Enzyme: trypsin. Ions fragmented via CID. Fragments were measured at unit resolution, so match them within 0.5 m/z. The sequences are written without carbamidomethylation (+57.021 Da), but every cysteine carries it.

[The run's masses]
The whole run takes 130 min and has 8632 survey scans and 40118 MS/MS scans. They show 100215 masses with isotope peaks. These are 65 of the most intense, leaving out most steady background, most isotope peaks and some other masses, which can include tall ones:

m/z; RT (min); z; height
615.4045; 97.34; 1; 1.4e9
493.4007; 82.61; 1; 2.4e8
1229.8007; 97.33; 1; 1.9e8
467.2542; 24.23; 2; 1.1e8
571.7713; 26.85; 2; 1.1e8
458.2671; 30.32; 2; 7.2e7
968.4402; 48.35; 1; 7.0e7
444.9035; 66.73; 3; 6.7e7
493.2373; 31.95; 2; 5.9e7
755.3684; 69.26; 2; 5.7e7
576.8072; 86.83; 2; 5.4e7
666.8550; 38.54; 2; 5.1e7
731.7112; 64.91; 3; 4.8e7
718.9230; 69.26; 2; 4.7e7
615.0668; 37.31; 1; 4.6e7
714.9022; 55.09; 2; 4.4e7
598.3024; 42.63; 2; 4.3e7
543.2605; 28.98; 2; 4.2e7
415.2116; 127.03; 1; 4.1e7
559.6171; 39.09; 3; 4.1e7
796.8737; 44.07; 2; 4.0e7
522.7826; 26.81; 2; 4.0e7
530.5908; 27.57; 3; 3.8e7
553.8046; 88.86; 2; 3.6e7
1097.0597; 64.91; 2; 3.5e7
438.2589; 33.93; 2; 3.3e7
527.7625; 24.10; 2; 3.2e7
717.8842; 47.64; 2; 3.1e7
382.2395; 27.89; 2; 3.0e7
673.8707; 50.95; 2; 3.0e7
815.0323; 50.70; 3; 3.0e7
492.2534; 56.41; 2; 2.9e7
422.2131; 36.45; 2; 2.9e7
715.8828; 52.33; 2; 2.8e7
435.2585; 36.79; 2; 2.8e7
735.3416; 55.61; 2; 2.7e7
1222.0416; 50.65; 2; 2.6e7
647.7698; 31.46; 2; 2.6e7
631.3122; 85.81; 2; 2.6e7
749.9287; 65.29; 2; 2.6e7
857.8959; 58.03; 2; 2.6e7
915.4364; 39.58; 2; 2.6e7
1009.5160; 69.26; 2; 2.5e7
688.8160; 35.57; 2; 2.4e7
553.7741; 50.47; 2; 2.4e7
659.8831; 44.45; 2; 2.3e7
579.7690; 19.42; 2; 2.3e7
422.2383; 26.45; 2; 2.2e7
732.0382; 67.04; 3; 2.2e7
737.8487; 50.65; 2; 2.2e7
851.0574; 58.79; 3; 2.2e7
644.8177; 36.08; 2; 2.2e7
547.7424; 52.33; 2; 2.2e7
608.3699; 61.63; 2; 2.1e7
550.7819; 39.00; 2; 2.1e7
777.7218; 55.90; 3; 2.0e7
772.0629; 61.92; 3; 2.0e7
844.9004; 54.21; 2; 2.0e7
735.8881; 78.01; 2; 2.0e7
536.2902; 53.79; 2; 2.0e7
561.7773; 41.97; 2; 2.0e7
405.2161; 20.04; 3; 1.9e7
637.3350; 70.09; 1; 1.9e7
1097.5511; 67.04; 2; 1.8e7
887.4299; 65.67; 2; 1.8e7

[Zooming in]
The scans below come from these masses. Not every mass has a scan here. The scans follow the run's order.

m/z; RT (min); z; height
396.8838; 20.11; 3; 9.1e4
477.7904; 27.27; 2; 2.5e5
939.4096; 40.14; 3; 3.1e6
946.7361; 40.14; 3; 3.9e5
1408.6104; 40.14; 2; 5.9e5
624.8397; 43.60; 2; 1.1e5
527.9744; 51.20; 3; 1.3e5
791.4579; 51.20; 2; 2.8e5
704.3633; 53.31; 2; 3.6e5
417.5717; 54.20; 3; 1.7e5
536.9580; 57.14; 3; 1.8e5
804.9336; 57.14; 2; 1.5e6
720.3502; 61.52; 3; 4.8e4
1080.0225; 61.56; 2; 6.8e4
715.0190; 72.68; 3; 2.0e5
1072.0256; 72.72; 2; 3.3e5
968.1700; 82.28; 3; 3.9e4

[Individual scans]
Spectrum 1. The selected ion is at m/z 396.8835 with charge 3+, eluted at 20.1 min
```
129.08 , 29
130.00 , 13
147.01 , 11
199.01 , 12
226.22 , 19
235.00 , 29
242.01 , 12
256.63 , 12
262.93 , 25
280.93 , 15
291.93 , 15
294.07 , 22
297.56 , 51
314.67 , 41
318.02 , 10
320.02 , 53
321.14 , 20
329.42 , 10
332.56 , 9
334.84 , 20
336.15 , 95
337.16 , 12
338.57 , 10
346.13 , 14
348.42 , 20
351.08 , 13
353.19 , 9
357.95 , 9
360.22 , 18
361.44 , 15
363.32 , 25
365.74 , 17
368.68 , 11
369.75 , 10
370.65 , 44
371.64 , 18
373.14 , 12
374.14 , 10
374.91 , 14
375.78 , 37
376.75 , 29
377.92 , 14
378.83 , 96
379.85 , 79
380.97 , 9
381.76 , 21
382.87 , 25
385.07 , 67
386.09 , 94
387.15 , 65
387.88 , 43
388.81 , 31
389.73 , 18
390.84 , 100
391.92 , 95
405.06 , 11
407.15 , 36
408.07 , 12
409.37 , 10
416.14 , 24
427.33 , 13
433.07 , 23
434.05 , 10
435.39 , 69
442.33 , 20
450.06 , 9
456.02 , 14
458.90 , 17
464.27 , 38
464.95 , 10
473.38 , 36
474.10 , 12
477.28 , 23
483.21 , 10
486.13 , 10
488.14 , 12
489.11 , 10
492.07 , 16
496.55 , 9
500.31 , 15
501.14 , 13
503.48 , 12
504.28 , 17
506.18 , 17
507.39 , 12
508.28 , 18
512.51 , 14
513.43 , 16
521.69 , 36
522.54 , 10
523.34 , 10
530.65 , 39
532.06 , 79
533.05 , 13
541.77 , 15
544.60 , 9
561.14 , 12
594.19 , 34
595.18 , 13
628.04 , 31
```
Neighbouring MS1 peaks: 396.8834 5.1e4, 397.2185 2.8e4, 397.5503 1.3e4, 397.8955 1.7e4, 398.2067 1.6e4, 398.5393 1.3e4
Annotation: [(390.84, "parent-18^3"), (378.83, "y7^2"), (435.39, "y8^2"), (320.02, "b3"), (314.67, "y6^2"), (473.38, "b9^2"), (521.69, "b10^2"), (416.14, "y4 or b4-17"), (147.01, "y1")]
Possible sequences:
1) (pyro)-QAHLKPDTAPK (low)

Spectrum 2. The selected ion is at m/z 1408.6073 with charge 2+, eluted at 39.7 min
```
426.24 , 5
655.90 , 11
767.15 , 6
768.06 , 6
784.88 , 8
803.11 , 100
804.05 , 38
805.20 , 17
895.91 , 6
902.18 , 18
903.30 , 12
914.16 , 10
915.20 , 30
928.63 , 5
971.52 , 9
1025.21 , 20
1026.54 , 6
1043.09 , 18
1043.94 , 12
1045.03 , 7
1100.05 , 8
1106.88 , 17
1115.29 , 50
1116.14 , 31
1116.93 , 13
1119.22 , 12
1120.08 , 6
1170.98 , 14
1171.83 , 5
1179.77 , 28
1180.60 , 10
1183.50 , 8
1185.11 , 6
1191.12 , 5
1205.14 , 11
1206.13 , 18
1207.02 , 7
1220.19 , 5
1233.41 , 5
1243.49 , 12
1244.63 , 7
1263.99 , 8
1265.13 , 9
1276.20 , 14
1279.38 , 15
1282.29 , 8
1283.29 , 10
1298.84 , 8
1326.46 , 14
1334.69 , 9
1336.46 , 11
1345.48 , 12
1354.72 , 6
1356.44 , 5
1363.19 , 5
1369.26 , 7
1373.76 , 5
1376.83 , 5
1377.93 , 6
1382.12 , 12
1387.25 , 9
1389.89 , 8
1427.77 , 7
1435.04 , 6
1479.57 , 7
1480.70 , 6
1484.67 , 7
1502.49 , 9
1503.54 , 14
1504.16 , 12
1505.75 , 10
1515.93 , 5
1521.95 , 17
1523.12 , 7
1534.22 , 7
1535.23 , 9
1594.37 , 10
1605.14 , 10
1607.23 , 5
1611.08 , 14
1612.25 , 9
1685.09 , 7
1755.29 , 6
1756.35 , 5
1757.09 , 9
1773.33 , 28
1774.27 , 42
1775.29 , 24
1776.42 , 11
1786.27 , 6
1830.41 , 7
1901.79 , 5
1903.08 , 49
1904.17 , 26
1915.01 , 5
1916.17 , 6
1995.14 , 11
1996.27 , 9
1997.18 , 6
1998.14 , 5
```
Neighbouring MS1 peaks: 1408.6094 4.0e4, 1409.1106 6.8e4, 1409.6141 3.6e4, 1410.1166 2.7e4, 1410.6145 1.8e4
Annotation: [(803.11, "y7"), (1115.29, "y21^2"), (804.05, "y7 M+1"), (1773.33, "y17"), (1025.21, "b9-18"), (1043.09, "b9"), (902.18, "y8"), (1279.38, "y24^2"), (1276.20, "y12"), (903.30, "y8 M+1"), (1043.94, "b9 M+1"), (1205.14, "y11"), (655.90, "a6"), (914.16, "b8"), (1594.37, "b15-17"), (1265.13, "b12-17"), (784.88, "b7"), (1282.29, "b12"), (768.06, "b7-17"), (767.15, "b7-18")]
Possible sequences:
1) EEAEQPTEEPAAEEASSEVPAEKTEE (very high)

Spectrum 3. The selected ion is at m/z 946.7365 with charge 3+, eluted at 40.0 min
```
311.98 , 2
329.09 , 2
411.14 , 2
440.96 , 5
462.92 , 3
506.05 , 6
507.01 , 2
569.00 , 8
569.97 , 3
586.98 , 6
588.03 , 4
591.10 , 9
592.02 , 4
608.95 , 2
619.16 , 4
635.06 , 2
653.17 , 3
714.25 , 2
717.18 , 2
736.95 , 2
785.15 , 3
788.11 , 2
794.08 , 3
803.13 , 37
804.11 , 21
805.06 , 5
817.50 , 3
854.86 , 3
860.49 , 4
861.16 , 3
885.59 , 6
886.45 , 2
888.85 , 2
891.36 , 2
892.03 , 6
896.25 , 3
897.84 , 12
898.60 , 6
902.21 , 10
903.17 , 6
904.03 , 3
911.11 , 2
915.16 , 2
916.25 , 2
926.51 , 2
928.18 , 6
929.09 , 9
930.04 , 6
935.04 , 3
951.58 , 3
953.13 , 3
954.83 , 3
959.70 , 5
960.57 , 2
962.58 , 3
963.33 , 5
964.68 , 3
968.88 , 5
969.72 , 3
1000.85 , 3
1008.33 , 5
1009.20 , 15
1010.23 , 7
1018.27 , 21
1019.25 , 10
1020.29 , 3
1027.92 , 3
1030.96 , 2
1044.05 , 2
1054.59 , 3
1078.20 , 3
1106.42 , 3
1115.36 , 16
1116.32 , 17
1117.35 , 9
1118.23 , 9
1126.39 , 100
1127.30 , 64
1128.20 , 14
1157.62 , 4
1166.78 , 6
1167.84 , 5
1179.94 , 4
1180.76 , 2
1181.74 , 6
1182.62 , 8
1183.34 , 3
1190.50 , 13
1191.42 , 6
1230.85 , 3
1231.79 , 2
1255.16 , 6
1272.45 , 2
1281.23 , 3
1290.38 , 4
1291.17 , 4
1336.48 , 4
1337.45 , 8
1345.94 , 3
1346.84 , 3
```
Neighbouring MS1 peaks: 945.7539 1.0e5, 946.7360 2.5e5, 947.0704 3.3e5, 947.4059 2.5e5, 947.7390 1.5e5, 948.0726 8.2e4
Annotation: -
Possible sequences: none found

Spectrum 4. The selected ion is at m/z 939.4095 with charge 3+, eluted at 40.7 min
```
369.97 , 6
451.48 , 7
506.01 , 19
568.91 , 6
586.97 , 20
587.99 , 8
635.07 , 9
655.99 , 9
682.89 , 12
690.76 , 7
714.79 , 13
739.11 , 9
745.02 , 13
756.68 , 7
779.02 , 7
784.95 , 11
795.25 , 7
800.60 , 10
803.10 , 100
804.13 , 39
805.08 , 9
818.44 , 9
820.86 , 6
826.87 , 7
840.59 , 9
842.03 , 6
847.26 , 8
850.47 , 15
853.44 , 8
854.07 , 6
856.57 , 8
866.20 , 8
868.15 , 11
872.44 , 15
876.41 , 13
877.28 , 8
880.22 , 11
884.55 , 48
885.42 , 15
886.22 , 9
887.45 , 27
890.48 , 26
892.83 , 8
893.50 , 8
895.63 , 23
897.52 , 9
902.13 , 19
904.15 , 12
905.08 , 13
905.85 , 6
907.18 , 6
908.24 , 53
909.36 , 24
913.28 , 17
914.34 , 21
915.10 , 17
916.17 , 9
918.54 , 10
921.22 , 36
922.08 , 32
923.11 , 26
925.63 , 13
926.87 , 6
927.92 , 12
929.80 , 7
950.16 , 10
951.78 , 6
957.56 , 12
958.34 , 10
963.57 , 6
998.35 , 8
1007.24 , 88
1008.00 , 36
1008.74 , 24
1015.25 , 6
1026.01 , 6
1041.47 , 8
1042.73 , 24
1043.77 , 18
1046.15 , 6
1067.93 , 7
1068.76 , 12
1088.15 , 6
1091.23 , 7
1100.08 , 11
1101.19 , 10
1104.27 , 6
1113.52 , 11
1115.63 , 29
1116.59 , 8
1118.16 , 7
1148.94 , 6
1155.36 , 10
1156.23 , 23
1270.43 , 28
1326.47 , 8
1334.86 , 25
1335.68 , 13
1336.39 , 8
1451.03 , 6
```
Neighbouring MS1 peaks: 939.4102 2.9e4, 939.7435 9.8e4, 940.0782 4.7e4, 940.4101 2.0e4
The same neutral mass as scan 2, in a different charge state. Shared peaks include that scan's b8, y7, y8 and y21^2.
Annotation: [(803.10, "y7"), (1007.24, "b19^2"), (884.55, "b17-18^2"), (804.13, "y7 M+1"), (1115.63, "y21^2"), (1270.43, "b24^2 or y24-18^2"), (887.45, "y17^2"), (1334.86, "b25^2 or y25-18^2"), (914.34, "b8"), (586.97, "b5"), (506.01, "y4"), (902.13, "y8"), (957.56, "b18^2"), (635.07, "y5"), (998.35, "b19-18^2"), (587.99, "b5 M+1"), (1091.23, "b21^2"), (1118.16, "y10"), (451.48, "y8^2"), (568.91, "b5-18"), (951.78, "y18^2"), (1015.25, "a9")]
Possible sequences:
1) EEAEQPTEEPAAEEASSEVPAEKTEE (high)

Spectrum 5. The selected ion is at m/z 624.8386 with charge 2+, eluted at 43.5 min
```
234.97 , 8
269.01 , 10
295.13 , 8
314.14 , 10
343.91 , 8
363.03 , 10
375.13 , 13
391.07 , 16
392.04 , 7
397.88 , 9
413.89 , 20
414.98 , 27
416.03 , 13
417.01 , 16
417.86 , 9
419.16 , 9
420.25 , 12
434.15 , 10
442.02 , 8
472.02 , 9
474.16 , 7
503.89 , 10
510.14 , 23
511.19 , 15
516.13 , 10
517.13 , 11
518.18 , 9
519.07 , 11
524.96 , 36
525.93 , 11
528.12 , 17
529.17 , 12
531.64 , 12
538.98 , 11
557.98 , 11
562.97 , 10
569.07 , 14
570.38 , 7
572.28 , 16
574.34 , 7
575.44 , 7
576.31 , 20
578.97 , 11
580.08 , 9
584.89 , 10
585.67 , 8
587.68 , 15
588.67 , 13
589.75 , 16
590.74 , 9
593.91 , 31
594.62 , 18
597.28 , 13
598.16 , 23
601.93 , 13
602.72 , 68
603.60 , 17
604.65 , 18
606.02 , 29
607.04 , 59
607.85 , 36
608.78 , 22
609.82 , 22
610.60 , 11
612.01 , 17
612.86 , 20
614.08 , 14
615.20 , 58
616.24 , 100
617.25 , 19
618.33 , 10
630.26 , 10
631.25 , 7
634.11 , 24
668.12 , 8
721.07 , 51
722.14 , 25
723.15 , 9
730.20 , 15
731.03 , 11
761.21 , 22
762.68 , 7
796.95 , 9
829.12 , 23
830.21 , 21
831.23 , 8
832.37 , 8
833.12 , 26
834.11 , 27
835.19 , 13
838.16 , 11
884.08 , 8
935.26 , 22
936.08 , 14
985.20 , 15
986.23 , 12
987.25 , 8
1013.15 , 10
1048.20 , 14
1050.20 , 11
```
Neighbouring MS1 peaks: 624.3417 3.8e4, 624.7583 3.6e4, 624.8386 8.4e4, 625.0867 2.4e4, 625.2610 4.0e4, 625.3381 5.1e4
Annotation: [(615.20, "b6"), (721.07, "y7"), (524.96, "y10^2"), (414.98, "b4"), (722.14, "y7 M+1"), (634.11, "y6"), (510.14, "b5-18"), (935.26, "y9"), (528.12, "b5"), (417.01, "y4-17"), (936.08, "y9 M+1"), (434.15, "y4"), (562.97, "y5"), (314.14, "b3"), (363.03, "y3"), (668.12, "b7-18")]
Possible sequences:
1) SLITISAEADTK (very high)

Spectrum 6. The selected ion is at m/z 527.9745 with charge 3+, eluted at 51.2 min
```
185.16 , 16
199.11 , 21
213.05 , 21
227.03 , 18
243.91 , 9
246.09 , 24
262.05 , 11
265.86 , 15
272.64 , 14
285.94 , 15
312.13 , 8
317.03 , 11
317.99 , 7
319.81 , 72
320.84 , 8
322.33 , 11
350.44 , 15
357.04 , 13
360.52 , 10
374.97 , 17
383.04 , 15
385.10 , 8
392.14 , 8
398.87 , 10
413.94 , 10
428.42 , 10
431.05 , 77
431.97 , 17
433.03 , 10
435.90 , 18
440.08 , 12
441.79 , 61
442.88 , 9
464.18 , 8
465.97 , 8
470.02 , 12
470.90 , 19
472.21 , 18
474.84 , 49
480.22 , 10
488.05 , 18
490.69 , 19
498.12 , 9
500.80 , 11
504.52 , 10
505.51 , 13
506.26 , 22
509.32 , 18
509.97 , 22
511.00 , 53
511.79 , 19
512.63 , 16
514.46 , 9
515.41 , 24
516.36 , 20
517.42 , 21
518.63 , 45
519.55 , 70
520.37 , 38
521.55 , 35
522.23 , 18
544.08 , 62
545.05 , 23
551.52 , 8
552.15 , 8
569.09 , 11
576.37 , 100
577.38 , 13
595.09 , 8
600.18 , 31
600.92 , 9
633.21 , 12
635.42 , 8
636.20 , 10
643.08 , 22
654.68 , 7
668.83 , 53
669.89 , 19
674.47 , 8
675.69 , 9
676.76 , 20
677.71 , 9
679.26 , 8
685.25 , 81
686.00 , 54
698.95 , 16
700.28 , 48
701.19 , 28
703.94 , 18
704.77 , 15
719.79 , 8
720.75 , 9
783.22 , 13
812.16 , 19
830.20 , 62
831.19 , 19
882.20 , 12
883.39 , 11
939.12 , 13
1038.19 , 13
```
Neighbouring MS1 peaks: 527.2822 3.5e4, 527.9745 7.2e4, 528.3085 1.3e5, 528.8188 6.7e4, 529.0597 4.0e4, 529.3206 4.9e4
Annotation: [(576.37, "b14^2"), (685.25, "y16^2"), (431.05, "y4"), (519.55, "b13^2"), (544.08, "y5"), (441.79, "b11^2"), (668.83, "b16^2"), (511.00, "b6"), (700.28, "y7"), (600.18, "y14^2"), (701.19, "y7 M+1"), (246.09, "y2"), (545.05, "y5 M+1"), (643.08, "y6"), (213.05, "b2"), (431.97, "y4 M+1"), (383.04, "b4"), (783.22, "b10"), (882.20, "b11"), (440.08, "b5"), (633.21, "b15^2"), (317.03, "y3"), (464.18, "y10^2"), (392.14, "b10^2"), (312.13, "b3")]
Possible sequences:
1) IVVAGAGSAGVGVLNAAR (very high)

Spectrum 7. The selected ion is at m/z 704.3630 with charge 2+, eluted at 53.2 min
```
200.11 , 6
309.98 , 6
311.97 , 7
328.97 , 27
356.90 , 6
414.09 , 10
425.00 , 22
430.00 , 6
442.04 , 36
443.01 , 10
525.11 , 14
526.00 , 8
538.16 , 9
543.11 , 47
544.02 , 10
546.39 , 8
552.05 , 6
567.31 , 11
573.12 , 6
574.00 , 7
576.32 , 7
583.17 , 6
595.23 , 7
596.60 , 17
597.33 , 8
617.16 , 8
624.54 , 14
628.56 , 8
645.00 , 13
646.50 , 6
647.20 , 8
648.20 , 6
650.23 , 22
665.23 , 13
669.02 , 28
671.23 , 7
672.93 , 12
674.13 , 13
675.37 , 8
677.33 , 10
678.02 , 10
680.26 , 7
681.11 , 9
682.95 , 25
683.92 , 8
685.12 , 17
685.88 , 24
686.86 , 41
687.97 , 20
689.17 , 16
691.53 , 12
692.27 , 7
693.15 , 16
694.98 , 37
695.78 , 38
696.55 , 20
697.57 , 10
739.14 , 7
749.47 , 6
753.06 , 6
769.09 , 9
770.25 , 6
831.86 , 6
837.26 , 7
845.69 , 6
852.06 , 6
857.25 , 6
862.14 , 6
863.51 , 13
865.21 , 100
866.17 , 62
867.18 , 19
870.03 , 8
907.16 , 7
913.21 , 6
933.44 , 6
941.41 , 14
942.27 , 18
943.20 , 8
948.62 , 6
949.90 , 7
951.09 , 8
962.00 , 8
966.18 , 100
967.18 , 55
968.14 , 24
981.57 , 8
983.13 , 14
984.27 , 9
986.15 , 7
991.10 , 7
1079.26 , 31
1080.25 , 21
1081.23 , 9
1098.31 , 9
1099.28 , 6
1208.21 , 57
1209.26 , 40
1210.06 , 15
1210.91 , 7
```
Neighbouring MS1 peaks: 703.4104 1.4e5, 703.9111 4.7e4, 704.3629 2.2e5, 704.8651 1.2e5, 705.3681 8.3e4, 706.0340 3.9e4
Annotation: [(966.18, "y8"), (865.21, "y7"), (866.17, "y7 M+1"), (1208.21, "y10"), (967.18, "y8 M+1"), (543.11, "b5"), (1209.26, "y10 M+1"), (694.98, "parent-18^2"), (442.04, "b4"), (1079.26, "y9"), (669.02, "y5"), (328.97, "b3"), (425.00, "y3 or b4-17"), (525.11, "b5-18"), (983.13, "b9"), (414.09, "a4"), (544.02, "b5 M+1"), (443.01, "b4 M+1"), (1098.31, "b10"), (984.27, "b9 M+1"), (538.16, "y4"), (870.03, "b8"), (739.14, "b7"), (311.97, "b3-17"), (1099.28, "b10 M+1"), (309.98, "y2")]
Possible sequences:
1) AQEITPVMLDYK (very high)

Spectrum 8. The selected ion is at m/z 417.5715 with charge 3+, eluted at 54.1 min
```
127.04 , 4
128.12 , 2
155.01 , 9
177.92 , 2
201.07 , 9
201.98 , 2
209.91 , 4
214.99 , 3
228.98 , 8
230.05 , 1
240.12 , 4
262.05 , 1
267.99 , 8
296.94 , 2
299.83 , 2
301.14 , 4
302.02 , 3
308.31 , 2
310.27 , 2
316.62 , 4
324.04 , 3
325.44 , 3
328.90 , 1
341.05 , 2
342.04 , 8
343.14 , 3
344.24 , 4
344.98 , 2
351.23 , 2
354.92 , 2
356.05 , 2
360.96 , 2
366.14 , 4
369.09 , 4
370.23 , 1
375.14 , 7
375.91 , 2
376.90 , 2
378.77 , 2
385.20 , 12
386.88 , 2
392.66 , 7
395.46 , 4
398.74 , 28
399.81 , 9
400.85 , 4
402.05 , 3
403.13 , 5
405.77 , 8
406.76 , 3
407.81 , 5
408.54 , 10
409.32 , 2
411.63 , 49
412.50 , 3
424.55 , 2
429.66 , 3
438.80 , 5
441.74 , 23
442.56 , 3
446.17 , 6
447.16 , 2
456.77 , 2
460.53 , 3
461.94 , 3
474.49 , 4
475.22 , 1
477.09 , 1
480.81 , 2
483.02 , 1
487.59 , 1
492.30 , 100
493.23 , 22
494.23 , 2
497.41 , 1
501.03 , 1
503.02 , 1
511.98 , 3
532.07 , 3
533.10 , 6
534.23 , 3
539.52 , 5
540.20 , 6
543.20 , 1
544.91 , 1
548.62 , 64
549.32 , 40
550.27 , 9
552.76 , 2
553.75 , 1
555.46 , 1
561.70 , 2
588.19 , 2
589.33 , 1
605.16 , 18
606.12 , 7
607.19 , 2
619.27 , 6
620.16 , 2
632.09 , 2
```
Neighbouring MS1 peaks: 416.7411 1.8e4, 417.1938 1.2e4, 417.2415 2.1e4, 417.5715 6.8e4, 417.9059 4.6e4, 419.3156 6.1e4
Annotation: [(492.30, "y8^2"), (548.62, "y9^2"), (411.63, "parent-18^3"), (398.74, "y10^3"), (441.74, "y7^2"), (385.20, "y6^2"), (155.01, "b2"), (267.99, "b3"), (375.14, "y3"), (619.27, "b6"), (446.17, "y4"), (127.04, "a2"), (369.09, "b4"), (240.12, "a3"), (620.16, "b6 M+1"), (447.16, "y4 M+1"), (370.23, "b4 M+1")]
Possible sequences:
1) GPLTLHWALSR (very high)

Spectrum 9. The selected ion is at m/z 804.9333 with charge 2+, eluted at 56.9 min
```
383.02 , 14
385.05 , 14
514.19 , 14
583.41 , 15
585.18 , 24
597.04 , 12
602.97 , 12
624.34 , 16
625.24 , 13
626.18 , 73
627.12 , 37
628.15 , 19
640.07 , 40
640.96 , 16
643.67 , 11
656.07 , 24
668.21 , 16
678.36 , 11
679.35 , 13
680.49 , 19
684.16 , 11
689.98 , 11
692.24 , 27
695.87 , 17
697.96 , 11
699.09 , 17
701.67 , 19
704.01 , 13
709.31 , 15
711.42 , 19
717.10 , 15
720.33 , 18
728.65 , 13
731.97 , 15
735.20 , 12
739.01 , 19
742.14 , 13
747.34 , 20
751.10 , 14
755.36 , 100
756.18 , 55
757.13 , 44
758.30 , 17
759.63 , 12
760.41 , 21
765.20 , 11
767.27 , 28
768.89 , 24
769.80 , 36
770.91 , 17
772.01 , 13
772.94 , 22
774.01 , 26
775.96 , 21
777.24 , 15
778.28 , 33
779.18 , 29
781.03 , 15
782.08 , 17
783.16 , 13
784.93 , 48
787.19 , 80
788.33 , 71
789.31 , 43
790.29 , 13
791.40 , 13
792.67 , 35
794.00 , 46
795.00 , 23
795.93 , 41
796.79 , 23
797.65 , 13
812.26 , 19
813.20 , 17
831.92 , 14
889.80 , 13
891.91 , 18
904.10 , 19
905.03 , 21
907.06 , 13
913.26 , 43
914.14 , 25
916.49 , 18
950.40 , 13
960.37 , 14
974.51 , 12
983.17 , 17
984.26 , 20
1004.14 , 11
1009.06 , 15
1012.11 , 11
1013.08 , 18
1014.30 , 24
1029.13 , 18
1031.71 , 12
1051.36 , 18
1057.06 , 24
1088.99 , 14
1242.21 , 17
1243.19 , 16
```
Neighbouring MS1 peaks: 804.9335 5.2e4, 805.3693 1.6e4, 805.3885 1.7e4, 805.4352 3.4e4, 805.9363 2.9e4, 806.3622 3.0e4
Annotation: [(755.36, "y6"), (626.18, "y5"), (756.18, "y6 M+1"), (913.26, "y8"), (795.93, "parent-18^2"), (627.12, "y5 M+1"), (914.14, "y8 M+1"), (812.26, "y7"), (983.17, "b10"), (597.04, "b6")]
Possible sequences:
1) VPGIDDVTGEPLIQR (high)
2) VPGVDDITGEPLIQR (very low)
The evidence is split between these peptides.

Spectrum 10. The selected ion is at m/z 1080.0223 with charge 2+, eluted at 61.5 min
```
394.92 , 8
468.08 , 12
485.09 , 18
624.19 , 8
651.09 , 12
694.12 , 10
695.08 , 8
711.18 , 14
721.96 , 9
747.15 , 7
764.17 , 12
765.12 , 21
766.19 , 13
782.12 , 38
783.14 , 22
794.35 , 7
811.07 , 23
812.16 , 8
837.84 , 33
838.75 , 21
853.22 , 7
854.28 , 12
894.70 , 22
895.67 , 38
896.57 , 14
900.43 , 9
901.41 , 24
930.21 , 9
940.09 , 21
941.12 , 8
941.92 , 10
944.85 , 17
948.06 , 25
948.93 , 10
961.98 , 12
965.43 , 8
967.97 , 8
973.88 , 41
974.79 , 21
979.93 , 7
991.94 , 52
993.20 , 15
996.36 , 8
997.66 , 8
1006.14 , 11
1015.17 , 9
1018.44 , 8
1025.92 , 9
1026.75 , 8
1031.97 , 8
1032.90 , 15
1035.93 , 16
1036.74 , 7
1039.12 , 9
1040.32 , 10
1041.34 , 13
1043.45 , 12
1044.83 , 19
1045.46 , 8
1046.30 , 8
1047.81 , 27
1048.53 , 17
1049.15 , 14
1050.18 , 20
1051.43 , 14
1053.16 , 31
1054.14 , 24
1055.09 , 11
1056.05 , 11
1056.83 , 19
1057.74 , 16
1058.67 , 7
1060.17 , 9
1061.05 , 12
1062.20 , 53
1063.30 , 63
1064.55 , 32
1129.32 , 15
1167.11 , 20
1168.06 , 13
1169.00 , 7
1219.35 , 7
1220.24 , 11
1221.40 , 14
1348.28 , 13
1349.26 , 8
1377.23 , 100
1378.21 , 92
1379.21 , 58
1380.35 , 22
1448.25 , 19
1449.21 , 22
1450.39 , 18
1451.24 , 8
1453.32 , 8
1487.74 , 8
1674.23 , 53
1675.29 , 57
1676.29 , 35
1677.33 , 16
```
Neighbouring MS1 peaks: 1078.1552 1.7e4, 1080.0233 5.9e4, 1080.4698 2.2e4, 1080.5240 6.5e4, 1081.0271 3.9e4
Annotation: [(1377.23, "y11"), (1378.21, "y11 M+1"), (973.88, "y17^2"), (782.12, "b8"), (837.84, "y14^2"), (1053.16, "y8"), (1054.14, "y8 M+1"), (811.07, "y6"), (894.70, "y15^2"), (783.14, "b8 M+1"), (765.12, "b8-17"), (940.09, "y7"), (1167.11, "y9"), (1448.25, "y12"), (485.09, "b5"), (711.18, "b7"), (766.19, "b8-17 M+1"), (1348.28, "b13"), (1168.06, "y9 M+1"), (468.08, "b5-17"), (764.17, "b8-18"), (651.09, "y5"), (694.12, "b7-17"), (930.21, "y16^2"), (812.16, "y6 M+1"), (1349.26, "b13 M+1"), (941.12, "y7 M+1"), (1219.35, "b12")]
Possible sequences:
1) VLSANPEAPLNIECLM(ox)DEK (very high)

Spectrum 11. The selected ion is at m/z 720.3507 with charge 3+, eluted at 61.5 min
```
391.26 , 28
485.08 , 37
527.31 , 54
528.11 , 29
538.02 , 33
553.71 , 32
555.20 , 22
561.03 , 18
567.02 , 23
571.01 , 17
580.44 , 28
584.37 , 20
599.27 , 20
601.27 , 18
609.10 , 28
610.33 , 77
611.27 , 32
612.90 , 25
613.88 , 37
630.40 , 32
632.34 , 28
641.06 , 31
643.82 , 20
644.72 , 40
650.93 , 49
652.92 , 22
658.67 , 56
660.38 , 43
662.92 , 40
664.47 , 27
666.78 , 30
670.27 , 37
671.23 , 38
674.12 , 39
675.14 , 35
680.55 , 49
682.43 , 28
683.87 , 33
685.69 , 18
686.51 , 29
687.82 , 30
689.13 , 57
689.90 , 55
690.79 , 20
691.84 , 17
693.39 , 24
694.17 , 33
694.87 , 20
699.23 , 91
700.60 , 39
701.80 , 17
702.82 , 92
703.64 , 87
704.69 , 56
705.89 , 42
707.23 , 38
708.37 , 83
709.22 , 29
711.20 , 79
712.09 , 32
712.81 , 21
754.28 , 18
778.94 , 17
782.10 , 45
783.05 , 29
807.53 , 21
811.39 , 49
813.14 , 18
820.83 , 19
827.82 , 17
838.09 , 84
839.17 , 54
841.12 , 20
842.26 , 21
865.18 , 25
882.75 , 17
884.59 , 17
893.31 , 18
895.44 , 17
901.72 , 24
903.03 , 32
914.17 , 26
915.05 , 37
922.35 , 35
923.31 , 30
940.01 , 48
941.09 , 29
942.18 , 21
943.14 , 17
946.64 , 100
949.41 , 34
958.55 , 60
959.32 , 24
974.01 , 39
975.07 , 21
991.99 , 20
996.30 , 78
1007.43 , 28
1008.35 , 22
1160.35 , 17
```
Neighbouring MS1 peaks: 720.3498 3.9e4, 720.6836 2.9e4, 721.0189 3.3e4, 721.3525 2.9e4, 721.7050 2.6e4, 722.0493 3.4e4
Same neutral mass as scan 10, at another charge and at about the same time. Recurring here: scan 10's b5, b7, b8, y5, y7, y14^2 and y17^2.
Annotation: [(838.09, "y14^2"), (711.20, "b7"), (610.33, "b12^2"), (689.13, "y11^2"), (811.39, "b15^2"), (650.93, "y5"), (940.01, "y7"), (782.10, "b8"), (974.01, "y17^2"), (485.08, "b5"), (538.02, "y4"), (553.71, "b11^2"), (712.09, "b7 M+1"), (641.06, "y10^2"), (783.05, "b8 M+1"), (941.09, "y7 M+1"), (884.59, "b16^2")]
Possible sequences:
1) VLSANPEAPLNIECLM(ox)DEK (very high)

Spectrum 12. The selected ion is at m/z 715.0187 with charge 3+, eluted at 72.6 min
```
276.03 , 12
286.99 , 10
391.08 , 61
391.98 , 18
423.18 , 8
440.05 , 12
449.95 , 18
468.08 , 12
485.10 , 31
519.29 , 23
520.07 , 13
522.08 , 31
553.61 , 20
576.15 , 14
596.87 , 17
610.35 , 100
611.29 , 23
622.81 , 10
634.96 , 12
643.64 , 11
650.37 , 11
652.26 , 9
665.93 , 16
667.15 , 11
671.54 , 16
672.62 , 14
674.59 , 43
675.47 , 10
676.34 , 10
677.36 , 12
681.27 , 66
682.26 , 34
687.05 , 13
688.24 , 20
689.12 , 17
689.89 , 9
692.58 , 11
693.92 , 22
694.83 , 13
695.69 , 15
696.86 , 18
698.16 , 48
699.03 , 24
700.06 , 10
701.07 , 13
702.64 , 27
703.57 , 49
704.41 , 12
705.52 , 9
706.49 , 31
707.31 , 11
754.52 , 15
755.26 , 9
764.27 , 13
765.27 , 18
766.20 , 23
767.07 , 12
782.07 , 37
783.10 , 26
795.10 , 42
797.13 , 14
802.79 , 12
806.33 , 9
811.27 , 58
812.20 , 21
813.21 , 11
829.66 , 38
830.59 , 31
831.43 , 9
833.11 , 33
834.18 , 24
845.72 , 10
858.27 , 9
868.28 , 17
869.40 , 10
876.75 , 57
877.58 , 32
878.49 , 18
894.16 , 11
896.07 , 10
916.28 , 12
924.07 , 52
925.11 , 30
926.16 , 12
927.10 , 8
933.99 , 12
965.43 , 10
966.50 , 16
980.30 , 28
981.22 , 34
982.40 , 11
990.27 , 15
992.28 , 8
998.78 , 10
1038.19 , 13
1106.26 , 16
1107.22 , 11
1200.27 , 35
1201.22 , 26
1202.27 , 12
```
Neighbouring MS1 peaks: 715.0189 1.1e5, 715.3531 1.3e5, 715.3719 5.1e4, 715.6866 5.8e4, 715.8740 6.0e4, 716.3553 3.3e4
Compared with scan 10, the neutral mass is about 16.00 Da lighter. The peaks in common include scan 10's b5 and b8. Moved by the same mass, divided by the ion's charge: scan 10's y5 to 634.96, y6 to 795.10, y7 to 924.07, y14^2 to 829.66.
Annotation: [(610.35, "b12^2"), (681.27, "y11^2"), (391.08, "y3"), (811.27, "b15^2"), (876.75, "b16^2"), (924.07, "y7"), (674.59, "b13^2"), (795.10, "y6"), (829.66, "y14^2"), (782.07, "b8"), (522.08, "y4"), (485.10, "b5"), (925.11, "y7 M+1"), (553.61, "b11^2"), (391.98, "y3 M+1"), (1106.26, "b11"), (576.15, "y9^2"), (468.08, "b5-17"), (634.96, "y5"), (440.05, "b9^2"), (276.03, "y2"), (1107.22, "b11 M+1"), (998.78, "b18^2"), (992.28, "b10")]
Possible sequences:
1) VLSANPEAPLNIECLMDEK (very high)

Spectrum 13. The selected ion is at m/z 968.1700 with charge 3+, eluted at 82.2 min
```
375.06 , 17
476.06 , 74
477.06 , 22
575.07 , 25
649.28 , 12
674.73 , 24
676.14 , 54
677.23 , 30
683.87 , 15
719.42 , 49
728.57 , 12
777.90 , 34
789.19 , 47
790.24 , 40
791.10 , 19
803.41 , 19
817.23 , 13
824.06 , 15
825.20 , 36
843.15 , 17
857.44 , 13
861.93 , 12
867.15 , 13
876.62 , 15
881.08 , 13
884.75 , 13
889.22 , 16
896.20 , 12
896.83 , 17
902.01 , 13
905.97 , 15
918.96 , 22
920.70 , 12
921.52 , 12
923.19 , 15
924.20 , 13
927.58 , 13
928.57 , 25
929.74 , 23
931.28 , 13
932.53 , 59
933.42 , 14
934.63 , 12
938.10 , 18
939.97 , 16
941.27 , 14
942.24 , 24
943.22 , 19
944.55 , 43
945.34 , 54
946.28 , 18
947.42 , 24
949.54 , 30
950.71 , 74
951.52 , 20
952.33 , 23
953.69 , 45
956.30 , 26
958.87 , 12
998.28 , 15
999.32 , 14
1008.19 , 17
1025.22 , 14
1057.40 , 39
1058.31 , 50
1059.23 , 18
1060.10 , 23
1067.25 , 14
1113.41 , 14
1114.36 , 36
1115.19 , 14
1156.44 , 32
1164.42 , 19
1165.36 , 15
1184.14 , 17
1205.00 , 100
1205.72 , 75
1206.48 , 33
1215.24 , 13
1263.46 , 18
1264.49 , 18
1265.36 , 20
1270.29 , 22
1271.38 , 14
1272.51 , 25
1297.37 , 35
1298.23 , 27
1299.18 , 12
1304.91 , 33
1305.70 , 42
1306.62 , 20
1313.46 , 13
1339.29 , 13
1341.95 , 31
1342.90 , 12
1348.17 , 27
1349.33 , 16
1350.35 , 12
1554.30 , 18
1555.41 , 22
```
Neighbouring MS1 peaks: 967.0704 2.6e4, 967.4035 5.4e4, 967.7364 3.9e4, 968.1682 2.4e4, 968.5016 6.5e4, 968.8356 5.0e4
Annotation: [(1205.00, "b23-18^2"), (476.06, "y4"), (945.34, "y9"), (676.14, "y6"), (719.42, "b14-18^2"), (789.19, "y7"), (1057.40, "b20^2"), (1114.36, "b21^2"), (1297.37, "b12"), (777.90, "b15^2"), (1304.91, "b25-18^2"), (677.23, "y6 M+1"), (1298.23, "b12 M+1"), (575.07, "y5"), (674.73, "y12^2"), (477.06, "y4 M+1"), (1164.42, "b22^2"), (803.41, "y15^2"), (946.28, "y9 M+1"), (375.06, "y3"), (998.28, "b9"), (1113.41, "b10")]
Possible sequences:
1) FVLPENANIDAISAVCQDGVLTVTVEK (very high)

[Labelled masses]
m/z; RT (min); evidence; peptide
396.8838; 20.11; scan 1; (pyro)-QAHLKPDTAPK (only a guess)
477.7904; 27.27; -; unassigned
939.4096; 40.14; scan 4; EEAEQPTEEPAAEEASSEVPAEKTEE
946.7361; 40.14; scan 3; unassigned
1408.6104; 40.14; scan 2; EEAEQPTEEPAAEEASSEVPAEKTEE
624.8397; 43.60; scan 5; SLITISAEADTK
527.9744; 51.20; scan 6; IVVAGAGSAGVGVLNAAR
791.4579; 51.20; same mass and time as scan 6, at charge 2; IVVAGAGSAGVGVLNAAR
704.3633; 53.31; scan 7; AQEITPVMLDYK
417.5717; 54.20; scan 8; GPLTLHWALSR
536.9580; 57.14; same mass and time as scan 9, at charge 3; VPGIDDVTGEPLIQR
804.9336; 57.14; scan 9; VPGIDDVTGEPLIQR
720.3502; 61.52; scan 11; VLSANPEAPLNIECLM(ox)DEK
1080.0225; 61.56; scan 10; VLSANPEAPLNIECLM(ox)DEK
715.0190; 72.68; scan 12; VLSANPEAPLNIECLMDEK
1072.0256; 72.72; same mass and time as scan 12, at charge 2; VLSANPEAPLNIECLMDEK
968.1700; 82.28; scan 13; FVLPENANIDAISAVCQDGVLTVTVEK